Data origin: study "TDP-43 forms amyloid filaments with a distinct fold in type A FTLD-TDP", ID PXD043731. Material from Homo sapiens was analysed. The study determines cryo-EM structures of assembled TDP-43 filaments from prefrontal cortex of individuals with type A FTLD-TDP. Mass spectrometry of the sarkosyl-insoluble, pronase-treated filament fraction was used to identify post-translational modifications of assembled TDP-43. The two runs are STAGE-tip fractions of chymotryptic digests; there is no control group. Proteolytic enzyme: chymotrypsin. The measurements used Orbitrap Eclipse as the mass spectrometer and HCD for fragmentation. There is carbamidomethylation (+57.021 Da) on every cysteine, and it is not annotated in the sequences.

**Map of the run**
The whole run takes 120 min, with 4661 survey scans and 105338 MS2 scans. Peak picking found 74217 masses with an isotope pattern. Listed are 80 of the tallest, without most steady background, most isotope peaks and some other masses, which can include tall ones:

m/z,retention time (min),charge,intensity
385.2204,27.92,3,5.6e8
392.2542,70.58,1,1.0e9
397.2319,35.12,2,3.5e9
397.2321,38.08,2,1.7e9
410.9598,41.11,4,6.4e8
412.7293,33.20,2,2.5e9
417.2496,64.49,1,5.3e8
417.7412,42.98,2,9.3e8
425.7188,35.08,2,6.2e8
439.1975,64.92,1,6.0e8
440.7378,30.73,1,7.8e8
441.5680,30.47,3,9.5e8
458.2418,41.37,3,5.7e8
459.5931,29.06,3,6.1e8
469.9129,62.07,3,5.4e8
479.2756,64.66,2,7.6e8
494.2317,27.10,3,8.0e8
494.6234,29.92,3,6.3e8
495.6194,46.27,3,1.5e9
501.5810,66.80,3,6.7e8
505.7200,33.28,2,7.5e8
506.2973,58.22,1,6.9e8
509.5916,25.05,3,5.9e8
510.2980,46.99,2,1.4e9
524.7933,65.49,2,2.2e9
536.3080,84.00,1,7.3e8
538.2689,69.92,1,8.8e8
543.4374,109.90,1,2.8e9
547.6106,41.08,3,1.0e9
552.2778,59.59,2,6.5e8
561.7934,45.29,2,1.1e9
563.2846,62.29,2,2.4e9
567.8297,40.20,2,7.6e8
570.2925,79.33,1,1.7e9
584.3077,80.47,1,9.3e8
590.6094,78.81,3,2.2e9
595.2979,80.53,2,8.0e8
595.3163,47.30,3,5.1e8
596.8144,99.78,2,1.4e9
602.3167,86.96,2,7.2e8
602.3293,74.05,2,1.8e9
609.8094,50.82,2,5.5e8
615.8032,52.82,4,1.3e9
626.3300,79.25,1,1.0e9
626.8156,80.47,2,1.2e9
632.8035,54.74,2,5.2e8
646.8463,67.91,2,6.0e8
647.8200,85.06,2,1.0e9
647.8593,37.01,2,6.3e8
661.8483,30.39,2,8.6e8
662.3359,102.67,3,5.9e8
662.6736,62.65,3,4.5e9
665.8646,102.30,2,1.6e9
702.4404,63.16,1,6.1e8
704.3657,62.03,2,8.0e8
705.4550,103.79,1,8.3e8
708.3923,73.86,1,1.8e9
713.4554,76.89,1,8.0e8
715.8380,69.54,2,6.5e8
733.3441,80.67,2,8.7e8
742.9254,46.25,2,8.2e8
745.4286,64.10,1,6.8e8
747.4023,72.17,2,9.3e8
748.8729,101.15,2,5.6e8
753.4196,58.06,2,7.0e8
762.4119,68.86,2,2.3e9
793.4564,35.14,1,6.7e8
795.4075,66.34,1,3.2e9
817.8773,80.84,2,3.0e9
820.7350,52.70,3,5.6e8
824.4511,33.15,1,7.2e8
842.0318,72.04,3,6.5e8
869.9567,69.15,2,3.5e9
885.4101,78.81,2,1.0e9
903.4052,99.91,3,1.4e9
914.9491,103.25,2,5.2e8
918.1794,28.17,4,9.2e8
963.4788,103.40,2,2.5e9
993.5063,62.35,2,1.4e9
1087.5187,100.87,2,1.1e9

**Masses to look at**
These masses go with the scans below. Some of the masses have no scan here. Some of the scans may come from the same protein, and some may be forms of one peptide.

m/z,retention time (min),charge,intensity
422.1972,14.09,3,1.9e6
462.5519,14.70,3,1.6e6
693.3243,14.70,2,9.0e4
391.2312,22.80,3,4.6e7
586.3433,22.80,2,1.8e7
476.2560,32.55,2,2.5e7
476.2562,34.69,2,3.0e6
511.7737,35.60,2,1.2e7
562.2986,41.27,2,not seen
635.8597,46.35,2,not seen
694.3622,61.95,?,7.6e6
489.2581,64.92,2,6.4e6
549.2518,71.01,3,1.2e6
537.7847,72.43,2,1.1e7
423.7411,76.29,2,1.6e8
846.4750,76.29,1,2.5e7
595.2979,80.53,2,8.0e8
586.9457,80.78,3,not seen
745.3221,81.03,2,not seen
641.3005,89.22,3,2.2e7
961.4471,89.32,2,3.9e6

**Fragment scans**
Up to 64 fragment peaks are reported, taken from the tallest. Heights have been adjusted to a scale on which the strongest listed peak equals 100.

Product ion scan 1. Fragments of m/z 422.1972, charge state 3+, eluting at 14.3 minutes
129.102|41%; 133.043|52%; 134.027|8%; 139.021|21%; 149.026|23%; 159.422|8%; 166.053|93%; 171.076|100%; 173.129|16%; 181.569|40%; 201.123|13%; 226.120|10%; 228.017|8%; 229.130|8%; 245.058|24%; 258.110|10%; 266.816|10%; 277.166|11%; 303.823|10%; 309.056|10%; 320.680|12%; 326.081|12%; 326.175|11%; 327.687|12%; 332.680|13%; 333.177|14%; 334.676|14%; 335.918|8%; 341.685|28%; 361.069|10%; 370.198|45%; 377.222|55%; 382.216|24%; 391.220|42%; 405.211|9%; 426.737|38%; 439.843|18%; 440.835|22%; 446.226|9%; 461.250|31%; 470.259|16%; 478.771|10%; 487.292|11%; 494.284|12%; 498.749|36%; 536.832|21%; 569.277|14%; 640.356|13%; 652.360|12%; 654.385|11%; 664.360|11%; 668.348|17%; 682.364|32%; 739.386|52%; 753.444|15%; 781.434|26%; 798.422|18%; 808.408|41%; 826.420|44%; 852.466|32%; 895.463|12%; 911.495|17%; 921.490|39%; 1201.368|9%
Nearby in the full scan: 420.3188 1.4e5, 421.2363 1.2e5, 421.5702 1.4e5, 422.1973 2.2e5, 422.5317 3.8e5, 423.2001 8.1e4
Interpretation: ISHRSTVASCM[+15.9949] [99%]
Matched peaks:
* 166.05 = y1
* 133.04 = immonium C(cam)
* 391.22 = b7(2+)
* 921.49 = b9-H2O
* 426.74 = b8(2+)
* 682.36 = b6
* 852.47 = b8
* 461.25 = b9-H2O(2+)
* 341.69 = b6(2+)
* 781.43 = b7
* 382.22 = b7-H2O(2+)
* 173.13 = a2
* 470.26 = b9(2+)
* 333.18 = b6-NH3(2+)
* 201.12 = b2
* 332.68 = b6-H2O(2+)
* 326.08 = y2
* 494.28 = b4
* 664.36 = b6-H2O

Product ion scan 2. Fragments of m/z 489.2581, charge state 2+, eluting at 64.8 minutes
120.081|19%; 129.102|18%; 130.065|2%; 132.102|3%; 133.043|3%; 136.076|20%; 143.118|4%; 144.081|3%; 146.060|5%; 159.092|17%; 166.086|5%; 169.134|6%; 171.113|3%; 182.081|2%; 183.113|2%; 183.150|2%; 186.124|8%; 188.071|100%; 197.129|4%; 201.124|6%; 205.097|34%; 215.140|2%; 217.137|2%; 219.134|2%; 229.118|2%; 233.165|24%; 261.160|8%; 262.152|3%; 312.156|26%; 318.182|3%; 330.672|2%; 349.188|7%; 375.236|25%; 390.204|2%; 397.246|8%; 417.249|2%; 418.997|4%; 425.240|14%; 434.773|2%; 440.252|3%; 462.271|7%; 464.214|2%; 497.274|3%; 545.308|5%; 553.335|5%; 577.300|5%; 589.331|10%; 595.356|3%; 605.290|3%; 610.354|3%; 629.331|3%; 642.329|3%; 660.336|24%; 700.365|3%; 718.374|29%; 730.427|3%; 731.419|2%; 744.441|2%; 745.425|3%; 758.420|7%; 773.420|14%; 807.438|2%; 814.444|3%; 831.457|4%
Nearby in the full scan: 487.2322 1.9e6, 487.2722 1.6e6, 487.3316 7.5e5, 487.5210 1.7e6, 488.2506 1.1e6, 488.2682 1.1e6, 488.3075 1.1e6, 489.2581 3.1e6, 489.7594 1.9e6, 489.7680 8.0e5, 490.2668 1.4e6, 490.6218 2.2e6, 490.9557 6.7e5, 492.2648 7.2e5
Interpretation: YGKPVDIW [50%]; alternatively YGKPVDLW [50%]
Matched peaks for the first candidate:
* 205.10 = y1
* 312.16 = int. PVD
* 660.34 = b6
* 136.08 = immonium Y
* 159.09 = immonium W
* 773.42 = b7
* 425.24 = int. PVDI
* 349.19 = b3
* 545.31 = b5
* 745.43 = a7
* 440.25 = int. KPVD
* 814.44 = y7
* 318.18 = y2
* 629.33 = y5
* 642.33 = b6-H2O
* 330.67 = b6(2+)

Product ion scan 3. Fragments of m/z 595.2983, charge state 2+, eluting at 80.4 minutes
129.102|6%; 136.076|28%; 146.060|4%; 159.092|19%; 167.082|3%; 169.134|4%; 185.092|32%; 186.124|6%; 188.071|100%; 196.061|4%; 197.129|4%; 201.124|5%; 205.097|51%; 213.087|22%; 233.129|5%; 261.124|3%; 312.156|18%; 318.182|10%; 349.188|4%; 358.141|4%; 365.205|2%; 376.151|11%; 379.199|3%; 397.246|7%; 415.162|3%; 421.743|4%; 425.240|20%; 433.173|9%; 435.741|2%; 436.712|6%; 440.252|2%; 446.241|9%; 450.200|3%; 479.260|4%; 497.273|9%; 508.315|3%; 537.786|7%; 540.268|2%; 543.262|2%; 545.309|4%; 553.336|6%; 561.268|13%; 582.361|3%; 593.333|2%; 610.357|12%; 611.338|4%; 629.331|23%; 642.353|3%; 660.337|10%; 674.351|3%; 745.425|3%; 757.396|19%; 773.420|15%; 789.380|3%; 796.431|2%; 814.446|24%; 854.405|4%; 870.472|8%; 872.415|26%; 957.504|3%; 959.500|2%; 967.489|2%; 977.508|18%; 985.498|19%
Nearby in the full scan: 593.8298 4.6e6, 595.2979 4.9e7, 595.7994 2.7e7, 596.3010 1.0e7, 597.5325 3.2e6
Interpretation: DPYGKPVDIW [50%]; alternatively DPYGKPVDLW [50%]
Matched peaks for the first candidate:
* 205.10 = y1
* 185.09 = a2
* 136.08 = immonium Y
* 872.42 = b8
* 814.45 = y7
* 629.33 = y5
* 213.09 = b2
* 425.24 = int. PVDI
* 159.09 = immonium W
* 757.40 = b7
* 985.50 = b9
* 977.51 = y8
* 312.16 = int. PVD
* 561.27 = b5
* 376.15 = b3
* 318.18 = y2
* 433.17 = b4
* 446.24 = int. PYGK
* 537.79 = y9(2+)
* 436.71 = b8(2+)
* 186.12 = int. GK
* 233.13 = int. PY-CO
* 349.19 = int. YGK
* 358.14 = b3-H2O
* 854.41 = b8-H2O
* 169.13 = int. PV-CO
* 197.13 = int. PV
* 379.20 = b7(2+)
* 957.50 = a9
* 261.12 = int. PY
* 415.16 = b4-H2O
* 967.49 = b9-H2O
* 440.25 = int. KPVD
* 959.50 = y8-H2O
* 796.43 = y7-H2O
* 543.26 = b5-H2O

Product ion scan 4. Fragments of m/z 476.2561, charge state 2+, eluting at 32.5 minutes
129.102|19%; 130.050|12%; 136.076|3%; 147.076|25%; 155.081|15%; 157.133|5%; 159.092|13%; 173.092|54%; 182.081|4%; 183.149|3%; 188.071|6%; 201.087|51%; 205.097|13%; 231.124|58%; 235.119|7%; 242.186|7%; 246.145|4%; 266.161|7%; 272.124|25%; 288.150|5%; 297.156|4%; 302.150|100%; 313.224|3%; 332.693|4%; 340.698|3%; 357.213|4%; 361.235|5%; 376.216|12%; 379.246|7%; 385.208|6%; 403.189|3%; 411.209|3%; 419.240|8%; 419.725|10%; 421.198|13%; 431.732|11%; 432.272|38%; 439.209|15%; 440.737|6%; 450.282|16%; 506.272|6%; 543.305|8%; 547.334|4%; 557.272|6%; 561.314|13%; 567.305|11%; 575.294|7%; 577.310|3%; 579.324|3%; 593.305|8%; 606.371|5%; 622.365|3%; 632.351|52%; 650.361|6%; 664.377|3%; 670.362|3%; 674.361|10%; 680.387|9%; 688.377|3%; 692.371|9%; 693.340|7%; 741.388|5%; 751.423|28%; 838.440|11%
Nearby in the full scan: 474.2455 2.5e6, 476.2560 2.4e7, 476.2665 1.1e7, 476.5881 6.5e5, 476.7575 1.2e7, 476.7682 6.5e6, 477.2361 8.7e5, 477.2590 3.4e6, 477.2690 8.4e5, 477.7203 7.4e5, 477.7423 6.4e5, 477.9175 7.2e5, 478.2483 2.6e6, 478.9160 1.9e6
Interpretation: AEALKHPW [99%]
Matched peaks:
* 302.15 = y2
* 173.09 = a2
* 632.35 = b6-H2O
* 201.09 = b2
* 751.42 = y6
* 272.12 = b3
* 450.28 = int. ALKH
* 439.21 = y3
* 421.20 = y3-H2O
* 159.09 = immonium W
* 205.10 = y1
* 376.22 = y6(2+)
* 431.73 = y7-H2O(2+)
* 567.31 = y4
* 680.39 = y5
* 266.16 = int. KH
* 379.25 = int. LKH
* 235.12 = int. HP
* 242.19 = int. LK
* 440.74 = y7(2+)
* 650.36 = b6
* 385.21 = b4
* 357.21 = a4
* 622.37 = a6
* 313.22 = int. ALK
* 340.70 = y5(2+)

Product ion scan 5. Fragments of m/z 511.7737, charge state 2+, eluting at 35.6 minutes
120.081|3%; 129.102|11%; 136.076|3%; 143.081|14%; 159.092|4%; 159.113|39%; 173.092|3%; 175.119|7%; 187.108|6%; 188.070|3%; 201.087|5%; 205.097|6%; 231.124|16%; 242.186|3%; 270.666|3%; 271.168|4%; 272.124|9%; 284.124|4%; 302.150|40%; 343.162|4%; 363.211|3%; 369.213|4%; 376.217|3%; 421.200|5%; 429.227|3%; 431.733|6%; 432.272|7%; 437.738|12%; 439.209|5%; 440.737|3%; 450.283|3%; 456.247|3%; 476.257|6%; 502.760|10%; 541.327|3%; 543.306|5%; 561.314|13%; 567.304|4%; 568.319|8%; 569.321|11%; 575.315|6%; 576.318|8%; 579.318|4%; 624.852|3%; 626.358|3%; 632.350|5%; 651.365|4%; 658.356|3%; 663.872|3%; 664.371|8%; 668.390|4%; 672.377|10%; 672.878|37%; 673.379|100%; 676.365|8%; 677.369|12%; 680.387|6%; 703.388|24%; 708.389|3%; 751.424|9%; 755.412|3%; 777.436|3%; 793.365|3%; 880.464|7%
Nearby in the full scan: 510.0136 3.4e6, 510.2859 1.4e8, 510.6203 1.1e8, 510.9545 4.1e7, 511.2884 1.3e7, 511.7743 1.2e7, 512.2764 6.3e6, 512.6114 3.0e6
Compared with scan 4, this peptide measures about 71.04 Da heavier. Shared peaks include that scan's y1, y2, y3, y4, y5, y6, y6(2+) and y7(2+). Shifted by that mass: scan 4's b2 to 272.12 (b3 here), b3 to 343.16 (b4 here), b4 to 456.25 (b5 here).
Interpretation: AAEALKHPW [99%]
Matched peaks:
* 302.15 = y2
* 703.39 = b7-H2O
* 143.08 = b2
* 272.12 = b3
* 751.42 = y6
* 880.46 = y7
* 431.73 = y7-H2O(2+)
* 680.39 = y5
* 205.10 = y1
* 476.26 = y8(2+)
* 439.21 = y3
* 421.20 = y3-H2O
* 343.16 = b4
* 159.09 = immonium W
* 567.30 = y4
* 450.28 = int. ALKH
* 363.21 = int. KHP
* 440.74 = y7(2+)
* 456.25 = b5
* 376.22 = y6(2+)

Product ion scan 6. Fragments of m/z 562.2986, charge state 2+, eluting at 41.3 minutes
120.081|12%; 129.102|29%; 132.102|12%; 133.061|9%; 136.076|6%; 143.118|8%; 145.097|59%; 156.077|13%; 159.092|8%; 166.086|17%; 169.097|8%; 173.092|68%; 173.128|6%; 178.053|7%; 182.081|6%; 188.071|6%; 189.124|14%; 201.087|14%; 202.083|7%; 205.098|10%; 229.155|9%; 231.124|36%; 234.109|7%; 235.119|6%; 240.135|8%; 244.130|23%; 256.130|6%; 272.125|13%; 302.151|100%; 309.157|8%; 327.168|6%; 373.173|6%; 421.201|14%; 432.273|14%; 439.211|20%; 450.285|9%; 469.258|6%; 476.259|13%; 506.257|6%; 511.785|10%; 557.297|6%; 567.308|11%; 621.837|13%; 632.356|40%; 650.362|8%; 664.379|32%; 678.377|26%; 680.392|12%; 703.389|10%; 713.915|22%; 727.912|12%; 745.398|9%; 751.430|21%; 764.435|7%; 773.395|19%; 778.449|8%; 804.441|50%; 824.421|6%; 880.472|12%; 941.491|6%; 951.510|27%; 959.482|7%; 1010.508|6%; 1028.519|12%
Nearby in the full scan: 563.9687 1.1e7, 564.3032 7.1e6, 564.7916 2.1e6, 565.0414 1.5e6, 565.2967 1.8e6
Against scan 5, this peptide measures about 101.05 Da heavier. The peaks in common include that scan's y1, y2, y3, y4, y5, y6, y7 and y8(2+). Moved by the same mass: scan 5's b2 to 244.13 (b3 here), b3 to 373.17 (b4 here), b5 to 557.30 (b6 here).
Interpretation: TAAEALKHPW [99%]
Matched peaks:
* 302.15 = y2
* 173.09 = b2
* 145.10 = a2
* 804.44 = b8-H2O
* 951.51 = y8
* 244.13 = b3
* 751.43 = y6
* 439.21 = y3
* 201.09 = int. AE
* 421.20 = y3-H2O
* 476.26 = y8(2+)
* 272.13 = int. AAE
* 880.47 = y7
* 680.39 = y5
* 567.31 = y4
* 205.10 = y1
* 450.29 = int. ALKH
* 159.09 = immonium W
* 557.30 = b6
* 373.17 = b4
* 235.12 = int. HP

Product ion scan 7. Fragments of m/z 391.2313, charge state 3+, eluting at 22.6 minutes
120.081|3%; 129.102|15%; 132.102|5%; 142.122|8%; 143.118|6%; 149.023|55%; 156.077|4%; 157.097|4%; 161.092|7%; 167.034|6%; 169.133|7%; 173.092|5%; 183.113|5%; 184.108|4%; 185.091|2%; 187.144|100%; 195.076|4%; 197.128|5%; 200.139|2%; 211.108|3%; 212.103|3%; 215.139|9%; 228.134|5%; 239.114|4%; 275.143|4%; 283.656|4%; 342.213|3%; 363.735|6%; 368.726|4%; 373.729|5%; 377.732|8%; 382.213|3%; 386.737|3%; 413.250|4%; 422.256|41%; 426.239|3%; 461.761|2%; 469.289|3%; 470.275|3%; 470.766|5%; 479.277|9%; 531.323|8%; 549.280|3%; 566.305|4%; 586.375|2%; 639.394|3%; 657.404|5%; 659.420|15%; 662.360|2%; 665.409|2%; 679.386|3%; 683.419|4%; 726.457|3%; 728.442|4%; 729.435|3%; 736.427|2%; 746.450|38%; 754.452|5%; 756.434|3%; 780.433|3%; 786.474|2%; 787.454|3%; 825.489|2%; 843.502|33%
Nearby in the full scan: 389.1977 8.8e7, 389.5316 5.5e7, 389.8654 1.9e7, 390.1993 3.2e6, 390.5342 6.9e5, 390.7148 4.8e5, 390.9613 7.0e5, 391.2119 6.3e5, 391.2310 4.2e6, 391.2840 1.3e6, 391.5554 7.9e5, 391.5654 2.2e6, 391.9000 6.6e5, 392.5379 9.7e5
Interpretation: TINPSKRITAA [99%]
Matched peaks:
* 187.14 = a2
* 422.26 = y8(2+)
* 746.45 = y7
* 843.50 = y8
* 659.42 = y6
* 479.28 = y9(2+)
* 215.14 = b2
* 531.32 = y5
* 161.09 = y2
* 470.77 = y9-NH3(2+)
* 197.13 = b2-H2O
* 228.13 = int. IN
* 173.09 = int. TA
* 373.73 = y7(2+)
* 413.25 = y8-H2O(2+)
* 728.44 = y7-H2O
* 683.42 = int. PSKRIT
* 184.11 = int. NP-CO
* 157.10 = int. PS-CO
* 469.29 = int. PSKR
* 780.43 = b7-NH3
* 212.10 = int. NP
* 426.24 = b4
* 470.28 = y9-H2O(2+)
* 185.09 = int. PS
* 200.14 = int. IN-CO
* 825.49 = y8-H2O

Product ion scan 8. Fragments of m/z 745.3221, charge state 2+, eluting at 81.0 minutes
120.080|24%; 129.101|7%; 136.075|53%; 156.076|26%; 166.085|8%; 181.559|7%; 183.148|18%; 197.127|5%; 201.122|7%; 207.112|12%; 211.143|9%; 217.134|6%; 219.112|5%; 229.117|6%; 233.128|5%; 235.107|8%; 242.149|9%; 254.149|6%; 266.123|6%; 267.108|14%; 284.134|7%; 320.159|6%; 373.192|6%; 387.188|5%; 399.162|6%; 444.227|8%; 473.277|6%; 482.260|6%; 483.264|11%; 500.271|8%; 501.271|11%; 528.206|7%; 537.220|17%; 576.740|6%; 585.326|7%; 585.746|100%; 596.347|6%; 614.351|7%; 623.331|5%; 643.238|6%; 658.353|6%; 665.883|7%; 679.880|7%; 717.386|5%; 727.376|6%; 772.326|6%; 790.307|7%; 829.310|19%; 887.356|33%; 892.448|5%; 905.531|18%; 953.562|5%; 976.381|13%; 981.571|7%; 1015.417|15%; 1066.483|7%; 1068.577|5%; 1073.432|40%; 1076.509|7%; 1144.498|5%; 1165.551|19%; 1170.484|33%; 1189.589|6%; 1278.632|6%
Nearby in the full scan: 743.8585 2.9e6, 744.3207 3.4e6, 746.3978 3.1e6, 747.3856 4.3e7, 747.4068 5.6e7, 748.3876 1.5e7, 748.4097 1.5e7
Interpretation: VGYPPFWDEDQH [99%]
Matched peaks:
* 585.75 = y9(2+)
* 136.08 = immonium Y
* 1073.43 = y8
* 1170.48 = y9
* 156.08 = y1
* 120.08 = immonium F
* 829.31 = y6
* 537.22 = y8(2+)
* 267.11 = y2-NH3
* 976.38 = y7
* 284.13 = y2
* 129.10 = a2
* 528.21 = y4
* 790.31 = int. PFWDED
* 576.74 = y9-H2O(2+)
* 320.16 = b3
* 643.24 = y5
* 772.33 = int. PPFWDE
* 266.12 = y2-H2O
* 399.16 = y3

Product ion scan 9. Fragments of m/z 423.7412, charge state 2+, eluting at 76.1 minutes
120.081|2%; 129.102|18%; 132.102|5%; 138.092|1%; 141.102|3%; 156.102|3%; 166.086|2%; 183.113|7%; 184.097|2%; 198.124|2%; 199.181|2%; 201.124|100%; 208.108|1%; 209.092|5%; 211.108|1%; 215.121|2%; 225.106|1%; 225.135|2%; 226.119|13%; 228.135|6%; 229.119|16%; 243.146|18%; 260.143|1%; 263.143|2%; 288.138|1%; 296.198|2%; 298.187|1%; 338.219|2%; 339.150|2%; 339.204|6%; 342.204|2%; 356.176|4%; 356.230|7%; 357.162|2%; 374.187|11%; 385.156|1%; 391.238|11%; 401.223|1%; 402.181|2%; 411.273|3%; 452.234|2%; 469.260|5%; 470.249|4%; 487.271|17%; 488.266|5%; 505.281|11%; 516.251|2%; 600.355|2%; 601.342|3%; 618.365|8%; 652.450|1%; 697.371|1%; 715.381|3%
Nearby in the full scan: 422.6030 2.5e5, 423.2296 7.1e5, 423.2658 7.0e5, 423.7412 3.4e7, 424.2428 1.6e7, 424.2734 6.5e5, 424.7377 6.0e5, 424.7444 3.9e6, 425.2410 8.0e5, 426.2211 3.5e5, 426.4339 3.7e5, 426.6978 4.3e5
Interpretation: DLINKML [95%]
Matched peaks:
* 201.12 = a2
* 243.15 = int. NK
* 487.27 = y4-H2O
* 229.12 = b2
* 374.19 = int. NKM
* 505.28 = y4
* 391.24 = y3
* 618.37 = y5
* 356.23 = int. INK
* 228.14 = int. IN
* 132.10 = y1
* 601.34 = y5-NH3
* 715.38 = b6
* 263.14 = y2
* 342.20 = b3
* 697.37 = b6-H2O
* 211.11 = b2-H2O
* 260.14 = int. KM

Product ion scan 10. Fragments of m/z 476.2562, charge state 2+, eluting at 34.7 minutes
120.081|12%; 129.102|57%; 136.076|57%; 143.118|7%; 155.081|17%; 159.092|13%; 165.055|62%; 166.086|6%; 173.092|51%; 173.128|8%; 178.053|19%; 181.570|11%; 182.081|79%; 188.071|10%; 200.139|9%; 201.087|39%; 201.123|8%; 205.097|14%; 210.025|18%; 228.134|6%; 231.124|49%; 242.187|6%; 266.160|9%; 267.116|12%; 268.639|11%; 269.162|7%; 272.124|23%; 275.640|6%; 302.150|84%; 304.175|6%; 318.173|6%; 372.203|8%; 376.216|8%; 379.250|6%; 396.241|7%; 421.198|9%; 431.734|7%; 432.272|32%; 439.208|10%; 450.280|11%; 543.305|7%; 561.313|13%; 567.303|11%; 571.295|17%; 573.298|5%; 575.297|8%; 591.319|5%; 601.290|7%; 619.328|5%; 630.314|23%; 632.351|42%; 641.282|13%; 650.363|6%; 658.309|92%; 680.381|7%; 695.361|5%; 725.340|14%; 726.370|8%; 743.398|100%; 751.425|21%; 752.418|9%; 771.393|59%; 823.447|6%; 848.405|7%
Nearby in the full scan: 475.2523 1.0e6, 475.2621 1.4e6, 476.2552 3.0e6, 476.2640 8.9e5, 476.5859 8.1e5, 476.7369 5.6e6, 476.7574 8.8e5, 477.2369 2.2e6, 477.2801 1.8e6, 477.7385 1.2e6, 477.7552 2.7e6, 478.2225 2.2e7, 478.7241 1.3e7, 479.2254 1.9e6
Same precursor as scan 4, but 2 min later. The peaks in common include that scan's b6, y1, y2, y3, y4, y5, y6 and y6(2+).
Interpretation: AEALKHPW [99%]
Matched peaks:
* 302.15 = y2
* 173.09 = a2
* 632.35 = b6-H2O
* 201.09 = b2
* 272.12 = b3
* 751.43 = y6
* 205.10 = y1
* 159.09 = immonium W
* 450.28 = int. ALKH
* 567.30 = y4
* 439.21 = y3
* 421.20 = y3-H2O
* 376.22 = y6(2+)
* 431.73 = y7-H2O(2+)
* 680.38 = y5
* 650.36 = b6
* 275.64 = y4-NH3(2+)

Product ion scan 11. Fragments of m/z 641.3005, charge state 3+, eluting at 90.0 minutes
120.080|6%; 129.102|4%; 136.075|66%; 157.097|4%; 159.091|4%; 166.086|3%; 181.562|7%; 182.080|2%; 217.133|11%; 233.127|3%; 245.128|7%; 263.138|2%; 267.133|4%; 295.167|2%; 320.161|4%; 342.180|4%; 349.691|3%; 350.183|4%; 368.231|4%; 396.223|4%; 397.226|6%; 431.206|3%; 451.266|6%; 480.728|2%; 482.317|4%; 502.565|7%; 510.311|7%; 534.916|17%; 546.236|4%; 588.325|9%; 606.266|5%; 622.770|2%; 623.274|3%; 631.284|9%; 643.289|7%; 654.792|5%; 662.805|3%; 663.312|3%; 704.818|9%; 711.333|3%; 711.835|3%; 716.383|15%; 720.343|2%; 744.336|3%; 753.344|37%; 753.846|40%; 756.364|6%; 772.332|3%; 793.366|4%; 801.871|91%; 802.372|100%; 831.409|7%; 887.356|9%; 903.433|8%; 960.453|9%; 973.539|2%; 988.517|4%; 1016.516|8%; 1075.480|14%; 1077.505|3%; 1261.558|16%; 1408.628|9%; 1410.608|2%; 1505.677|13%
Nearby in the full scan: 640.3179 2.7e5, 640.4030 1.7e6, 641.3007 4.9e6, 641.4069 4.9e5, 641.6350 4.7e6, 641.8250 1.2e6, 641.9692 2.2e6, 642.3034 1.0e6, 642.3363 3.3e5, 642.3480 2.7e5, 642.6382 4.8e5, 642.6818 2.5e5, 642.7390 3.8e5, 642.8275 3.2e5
Relative to scan 8, the neutral mass is about 432.25 Da heavier. Recurring here: scan 8's b3. Shifted by that mass: that scan's y1 to 588.33 (y4 here), y2 to 716.38 (y5 here), y3 to 831.41 (y6 here), y4 to 960.45 (y7 here), y5 to 1075.48 (y8 here).
Interpretation: VGYPPFWDEDQHRLY [99%]
Matched peaks:
* 802.37 = y12(2+) isotope
* 801.87 = y12(2+)
* 136.08 = immonium Y
* 753.85 = y11(2+) isotope
* 753.34 = y11(2+)
* 534.92 = y12(3+)
* 1261.56 = y9
* 716.38 = y5
* 1075.48 = y8
* 1505.68 = y11
* 217.13 = int. PF-CO
* 631.28 = y9(2+)
* 960.45 = y7
* 1408.63 = y10
* 704.82 = y10(2+)
* 588.33 = y4
* 643.29 = int. PPFWD
* 245.13 = int. PF
* 831.41 = y6
* 120.08 = immonium F
* 451.27 = y3
* 157.10 = b2
* 546.24 = int. PFWD
* 342.18 = int. PPF
* 129.10 = a2
* 320.16 = b3
* 159.09 = immonium W
* 350.18 = y5-NH3(2+)
* 744.34 = y11-H2O(2+)
* 623.27 = y9-NH3(2+) isotope
* 772.33 = int. PPFWDE
* 431.21 = int. PFW
* 295.17 = y2
* 182.08 = y1
* 622.77 = y9-NH3(2+)
* 480.73 = y7(2+)

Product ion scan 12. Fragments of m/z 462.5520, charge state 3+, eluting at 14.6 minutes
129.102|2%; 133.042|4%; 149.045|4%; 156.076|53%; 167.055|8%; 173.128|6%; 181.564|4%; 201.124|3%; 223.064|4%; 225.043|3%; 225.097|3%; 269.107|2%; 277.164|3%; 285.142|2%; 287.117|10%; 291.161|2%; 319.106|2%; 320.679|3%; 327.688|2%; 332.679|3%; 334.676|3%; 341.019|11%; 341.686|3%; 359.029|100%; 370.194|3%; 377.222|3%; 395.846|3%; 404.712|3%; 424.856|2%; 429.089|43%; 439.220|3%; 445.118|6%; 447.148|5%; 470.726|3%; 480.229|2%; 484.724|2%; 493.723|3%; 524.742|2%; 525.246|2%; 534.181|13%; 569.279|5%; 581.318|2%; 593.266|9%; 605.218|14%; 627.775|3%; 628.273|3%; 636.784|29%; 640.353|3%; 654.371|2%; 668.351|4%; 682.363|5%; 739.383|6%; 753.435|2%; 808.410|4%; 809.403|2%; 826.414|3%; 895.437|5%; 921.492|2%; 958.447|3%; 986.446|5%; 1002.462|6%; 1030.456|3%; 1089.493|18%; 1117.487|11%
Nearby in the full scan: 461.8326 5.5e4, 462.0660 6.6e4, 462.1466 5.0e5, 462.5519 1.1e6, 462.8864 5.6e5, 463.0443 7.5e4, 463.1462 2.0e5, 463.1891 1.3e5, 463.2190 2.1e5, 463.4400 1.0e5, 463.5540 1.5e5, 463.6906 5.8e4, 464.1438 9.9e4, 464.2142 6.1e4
Against scan 1, the neutral mass is about 121.06 Da heavier. The peaks in common include scan 1's b2, b6 and b6(2+). Moved by the same mass: scan 1's y1 to 287.12 (y2 here), y2 to 447.15 (y3 here).
Interpretation: ISHRSTVASCMH [99%]
Matched peaks:
* 156.08 = y1
* 636.78 = y11(2+)
* 605.22 = y5
* 534.18 = y4
* 287.12 = y2
* 593.27 = y10(2+)
* 173.13 = a2
* 682.36 = b6
* 447.15 = y3
* 133.04 = immonium C(cam)
* 1030.46 = y9-H2O
* 628.27 = y11-NH3(2+)
* 201.12 = b2
* 341.69 = b6(2+)
* 332.68 = b6-H2O(2+)
* 627.78 = y11-H2O(2+)
* 395.85 = y10(3+)
* 291.16 = b5(2+)
* 654.37 = a6
* 424.86 = y11(3+)
* 269.11 = y2-H2O
* 319.11 = int. ASC
* 921.49 = b9-H2O
* 581.32 = b5
* 525.25 = y9(2+) isotope
* 524.74 = y9(2+)

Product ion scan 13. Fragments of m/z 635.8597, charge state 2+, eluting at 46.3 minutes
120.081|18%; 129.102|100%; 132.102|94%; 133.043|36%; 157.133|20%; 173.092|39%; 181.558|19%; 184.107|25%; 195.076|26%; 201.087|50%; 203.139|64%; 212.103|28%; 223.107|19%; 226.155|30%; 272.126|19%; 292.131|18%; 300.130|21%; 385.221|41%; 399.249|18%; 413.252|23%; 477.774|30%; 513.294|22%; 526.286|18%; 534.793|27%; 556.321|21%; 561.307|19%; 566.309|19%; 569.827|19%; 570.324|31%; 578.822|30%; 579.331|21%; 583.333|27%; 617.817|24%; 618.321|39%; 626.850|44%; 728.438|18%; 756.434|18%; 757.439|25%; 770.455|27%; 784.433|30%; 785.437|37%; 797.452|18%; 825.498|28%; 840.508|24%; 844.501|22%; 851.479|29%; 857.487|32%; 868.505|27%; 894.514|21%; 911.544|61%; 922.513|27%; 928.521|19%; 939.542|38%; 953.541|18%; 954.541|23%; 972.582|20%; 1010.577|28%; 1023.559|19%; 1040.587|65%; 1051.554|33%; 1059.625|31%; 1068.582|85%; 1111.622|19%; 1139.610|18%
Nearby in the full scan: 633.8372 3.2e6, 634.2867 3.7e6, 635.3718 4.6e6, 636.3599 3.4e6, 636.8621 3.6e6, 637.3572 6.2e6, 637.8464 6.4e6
Interpretation: NPSKRITAAEAL [99%]
Matched peaks:
* 132.10 = y1
* 1068.58 = b10
* 1040.59 = a10
* 203.14 = y2
* 911.54 = a9
* 201.09 = int. AE
* 626.85 = precursor-H2O(2+)
* 173.09 = int. TA
* 939.54 = b9
* 1051.55 = b10-NH3
* 570.32 = y11-NH3(2+)
* 1059.63 = y10
* 851.48 = b8-NH3
* 212.10 = b2
* 922.51 = b9-NH3
* 868.51 = b8
* 534.79 = b10(2+)
* 583.33 = b5
* 195.08 = b2-NH3
* 184.11 = a2
* 840.51 = a8
* 844.50 = y8
* 972.58 = y9
* 566.31 = b5-NH3
* 569.83 = y11-H2O(2+)
* 272.13 = int. AAE
* 1111.62 = a11
* 561.31 = b11-H2O(2+)
* 1139.61 = b11
* 526.29 = b10-NH3(2+)
* 797.45 = b7

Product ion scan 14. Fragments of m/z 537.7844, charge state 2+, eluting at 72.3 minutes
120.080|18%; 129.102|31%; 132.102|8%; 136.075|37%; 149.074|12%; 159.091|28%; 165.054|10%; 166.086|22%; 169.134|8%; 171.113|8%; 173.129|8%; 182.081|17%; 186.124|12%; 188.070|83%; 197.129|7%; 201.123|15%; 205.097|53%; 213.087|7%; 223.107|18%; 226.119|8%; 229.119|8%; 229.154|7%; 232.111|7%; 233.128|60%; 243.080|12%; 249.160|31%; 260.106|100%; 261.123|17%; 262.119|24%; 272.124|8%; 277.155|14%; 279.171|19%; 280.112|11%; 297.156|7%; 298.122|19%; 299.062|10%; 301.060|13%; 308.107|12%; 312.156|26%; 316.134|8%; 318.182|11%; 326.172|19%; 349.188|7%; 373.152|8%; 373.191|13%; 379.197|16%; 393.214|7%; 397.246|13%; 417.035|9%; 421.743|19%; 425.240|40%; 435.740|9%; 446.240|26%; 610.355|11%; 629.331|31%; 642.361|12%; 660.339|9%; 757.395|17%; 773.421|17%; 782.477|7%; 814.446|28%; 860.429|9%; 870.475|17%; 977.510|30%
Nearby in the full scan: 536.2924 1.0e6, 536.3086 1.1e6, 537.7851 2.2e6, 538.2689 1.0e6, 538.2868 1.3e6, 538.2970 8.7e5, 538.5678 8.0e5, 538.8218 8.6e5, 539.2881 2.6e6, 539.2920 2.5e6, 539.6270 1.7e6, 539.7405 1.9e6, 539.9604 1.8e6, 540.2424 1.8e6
Interpretation: PYGKPVDIW [50%]; alternatively PYGKPVDLW [50%]
Matched peaks for the first candidate:
* 233.13 = a2
* 205.10 = y1
* 425.24 = int. PVDI
* 136.08 = immonium Y
* 629.33 = y5
* 977.51 = y8
* 159.09 = immonium W
* 814.45 = y7
* 312.16 = int. PVD
* 446.24 = b4
* 261.12 = b2
* 870.48 = b8
* 757.40 = b7
* 379.20 = b7(2+)
* 642.36 = b6
* 318.18 = y2
* 435.74 = b8(2+)
* 349.19 = int. YGK

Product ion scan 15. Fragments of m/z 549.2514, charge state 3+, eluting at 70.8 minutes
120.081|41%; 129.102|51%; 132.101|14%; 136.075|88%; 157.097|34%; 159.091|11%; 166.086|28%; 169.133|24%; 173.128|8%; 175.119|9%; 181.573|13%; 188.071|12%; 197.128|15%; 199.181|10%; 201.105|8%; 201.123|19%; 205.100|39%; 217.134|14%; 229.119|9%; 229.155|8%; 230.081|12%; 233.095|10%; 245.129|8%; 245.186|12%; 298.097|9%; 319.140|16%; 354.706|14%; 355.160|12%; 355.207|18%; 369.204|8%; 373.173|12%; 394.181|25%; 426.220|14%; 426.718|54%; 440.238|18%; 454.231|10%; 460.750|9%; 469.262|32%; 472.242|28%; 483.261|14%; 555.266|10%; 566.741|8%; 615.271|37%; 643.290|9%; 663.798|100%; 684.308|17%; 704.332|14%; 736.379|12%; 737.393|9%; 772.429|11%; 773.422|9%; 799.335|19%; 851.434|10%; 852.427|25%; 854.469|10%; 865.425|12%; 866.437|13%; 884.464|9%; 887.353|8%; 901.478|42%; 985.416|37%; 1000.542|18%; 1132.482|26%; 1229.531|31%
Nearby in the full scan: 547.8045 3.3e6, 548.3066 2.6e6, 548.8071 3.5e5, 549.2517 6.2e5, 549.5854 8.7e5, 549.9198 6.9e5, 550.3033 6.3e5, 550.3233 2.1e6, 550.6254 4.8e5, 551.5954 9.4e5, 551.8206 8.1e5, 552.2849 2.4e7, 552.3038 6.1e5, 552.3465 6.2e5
Against scan 8, the neutral mass is about 156.10 Da heavier. Moved by the same mass: that scan's y2 to 440.24 (y3 here), y3 to 555.27 (y4 here), y4 to 684.31 (y5 here), y5 to 799.34 (y6 here), y6 to 985.42 (y7 here).
Interpretation: VGYPPFWDEDQHR [99%]
Matched peaks:
* 663.80 = y10(2+)
* 136.08 = immonium Y
* 129.10 = a2
* 120.08 = immonium F
* 985.42 = y7
* 615.27 = y9(2+)
* 157.10 = b2
* 1229.53 = y9
* 1132.48 = y8
* 799.34 = y6
* 440.24 = y3
* 684.31 = y5
* 217.13 = int. PF-CO
* 159.09 = immonium W
* 555.27 = y4
* 643.29 = int. PPFWD
* 175.12 = y1
* 245.13 = int. PF
* 566.74 = y8(2+)

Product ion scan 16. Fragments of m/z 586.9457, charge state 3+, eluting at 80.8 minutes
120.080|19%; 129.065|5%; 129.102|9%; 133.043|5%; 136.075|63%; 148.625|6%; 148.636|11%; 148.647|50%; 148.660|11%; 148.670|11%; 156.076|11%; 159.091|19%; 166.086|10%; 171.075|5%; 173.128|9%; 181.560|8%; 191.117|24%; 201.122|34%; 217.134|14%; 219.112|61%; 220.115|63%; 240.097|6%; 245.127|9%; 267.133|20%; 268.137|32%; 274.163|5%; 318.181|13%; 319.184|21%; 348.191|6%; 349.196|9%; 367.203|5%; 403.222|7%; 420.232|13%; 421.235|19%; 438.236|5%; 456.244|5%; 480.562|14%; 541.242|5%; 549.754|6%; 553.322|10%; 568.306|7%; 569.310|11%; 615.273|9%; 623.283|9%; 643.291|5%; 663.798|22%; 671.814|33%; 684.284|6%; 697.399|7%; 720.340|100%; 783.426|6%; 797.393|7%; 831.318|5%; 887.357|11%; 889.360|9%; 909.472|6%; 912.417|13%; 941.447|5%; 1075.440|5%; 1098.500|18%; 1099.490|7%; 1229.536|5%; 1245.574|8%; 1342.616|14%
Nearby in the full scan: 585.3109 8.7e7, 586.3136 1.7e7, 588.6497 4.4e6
Against scan 15, this peptide measures about 113.08 Da heavier. Moved by the same mass: scan 15's y3 to 553.32 (y4 here), y5 to 797.39 (y6 here), y6 to 912.42 (y7 here), y7 to 1098.50 (y8 here), y8 to 1245.57 (y9 here).
Interpretation: VGYPPFWDEDQHRL [99%]
Matched peaks:
* 720.34 = y11(2+)
* 136.08 = immonium Y
* 671.81 = y10(2+)
* 159.09 = immonium W
* 120.08 = immonium F
* 1098.50 = y8
* 1342.62 = y10
* 480.56 = y11(3+)
* 912.42 = y7
* 553.32 = y4
* 623.28 = y9(2+)
* 129.10 = a2
* 1245.57 = y9
* 797.39 = y6
* 549.75 = y8(2+)
* 643.29 = int. PPFWD
* 541.24 = y8-NH3(2+)

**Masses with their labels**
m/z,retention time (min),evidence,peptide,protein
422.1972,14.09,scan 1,ISHRSTVASCM[+15.9949],CAMK2A
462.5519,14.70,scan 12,ISHRSTVASCMH,CAMK2A
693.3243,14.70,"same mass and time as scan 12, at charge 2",ISHRSTVASCMH,CAMK2A
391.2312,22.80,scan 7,TINPSKRITAA,CAMK2A
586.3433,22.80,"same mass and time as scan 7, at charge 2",TINPSKRITAA,CAMK2A
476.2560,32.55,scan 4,AEALKHPW,CAMK2A
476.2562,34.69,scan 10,AEALKHPW,CAMK2A
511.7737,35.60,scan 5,AAEALKHPW,CAMK2A
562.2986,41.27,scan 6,TAAEALKHPW,CAMK2A
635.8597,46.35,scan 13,NPSKRITAAEAL,CAMK2A
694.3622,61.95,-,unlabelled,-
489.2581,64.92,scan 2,YGKPVDIW (I or L uncertain),CAMK2A (or a close relative)
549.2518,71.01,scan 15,VGYPPFWDEDQHR,CAMK2A (or a close relative)
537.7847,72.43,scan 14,PYGKPVDIW (I or L uncertain),CAMK2A (or a close relative)
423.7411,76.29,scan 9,DLINKML,CAMK2A (or a close relative)
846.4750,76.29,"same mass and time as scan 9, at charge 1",DLINKML,CAMK2A (or a close relative)
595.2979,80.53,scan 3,DPYGKPVDIW (I or L uncertain),CAMK2A (or a close relative)
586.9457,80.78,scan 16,VGYPPFWDEDQHRL,CAMK2A (or a close relative)
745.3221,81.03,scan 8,VGYPPFWDEDQH,CAMK2A (or a close relative)
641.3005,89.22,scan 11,VGYPPFWDEDQHRLY,CAMK2A (or a close relative)
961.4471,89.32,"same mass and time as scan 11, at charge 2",VGYPPFWDEDQHRLY,CAMK2A (or a close relative)

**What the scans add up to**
- Scans 1, 2, 3, 4, 5, 6, 7, 8, 9, 10, 11, 12, 13, 14, 15 and 16: 15 peptides of Calcium/calmodulin-dependent protein kinase type II subunit alpha (CAMK2A, Q9UQM7). These scans cover residues 188-197, 208-222 and 246-282 of its 478 residues. 8 of the peptides could also come from a close relative.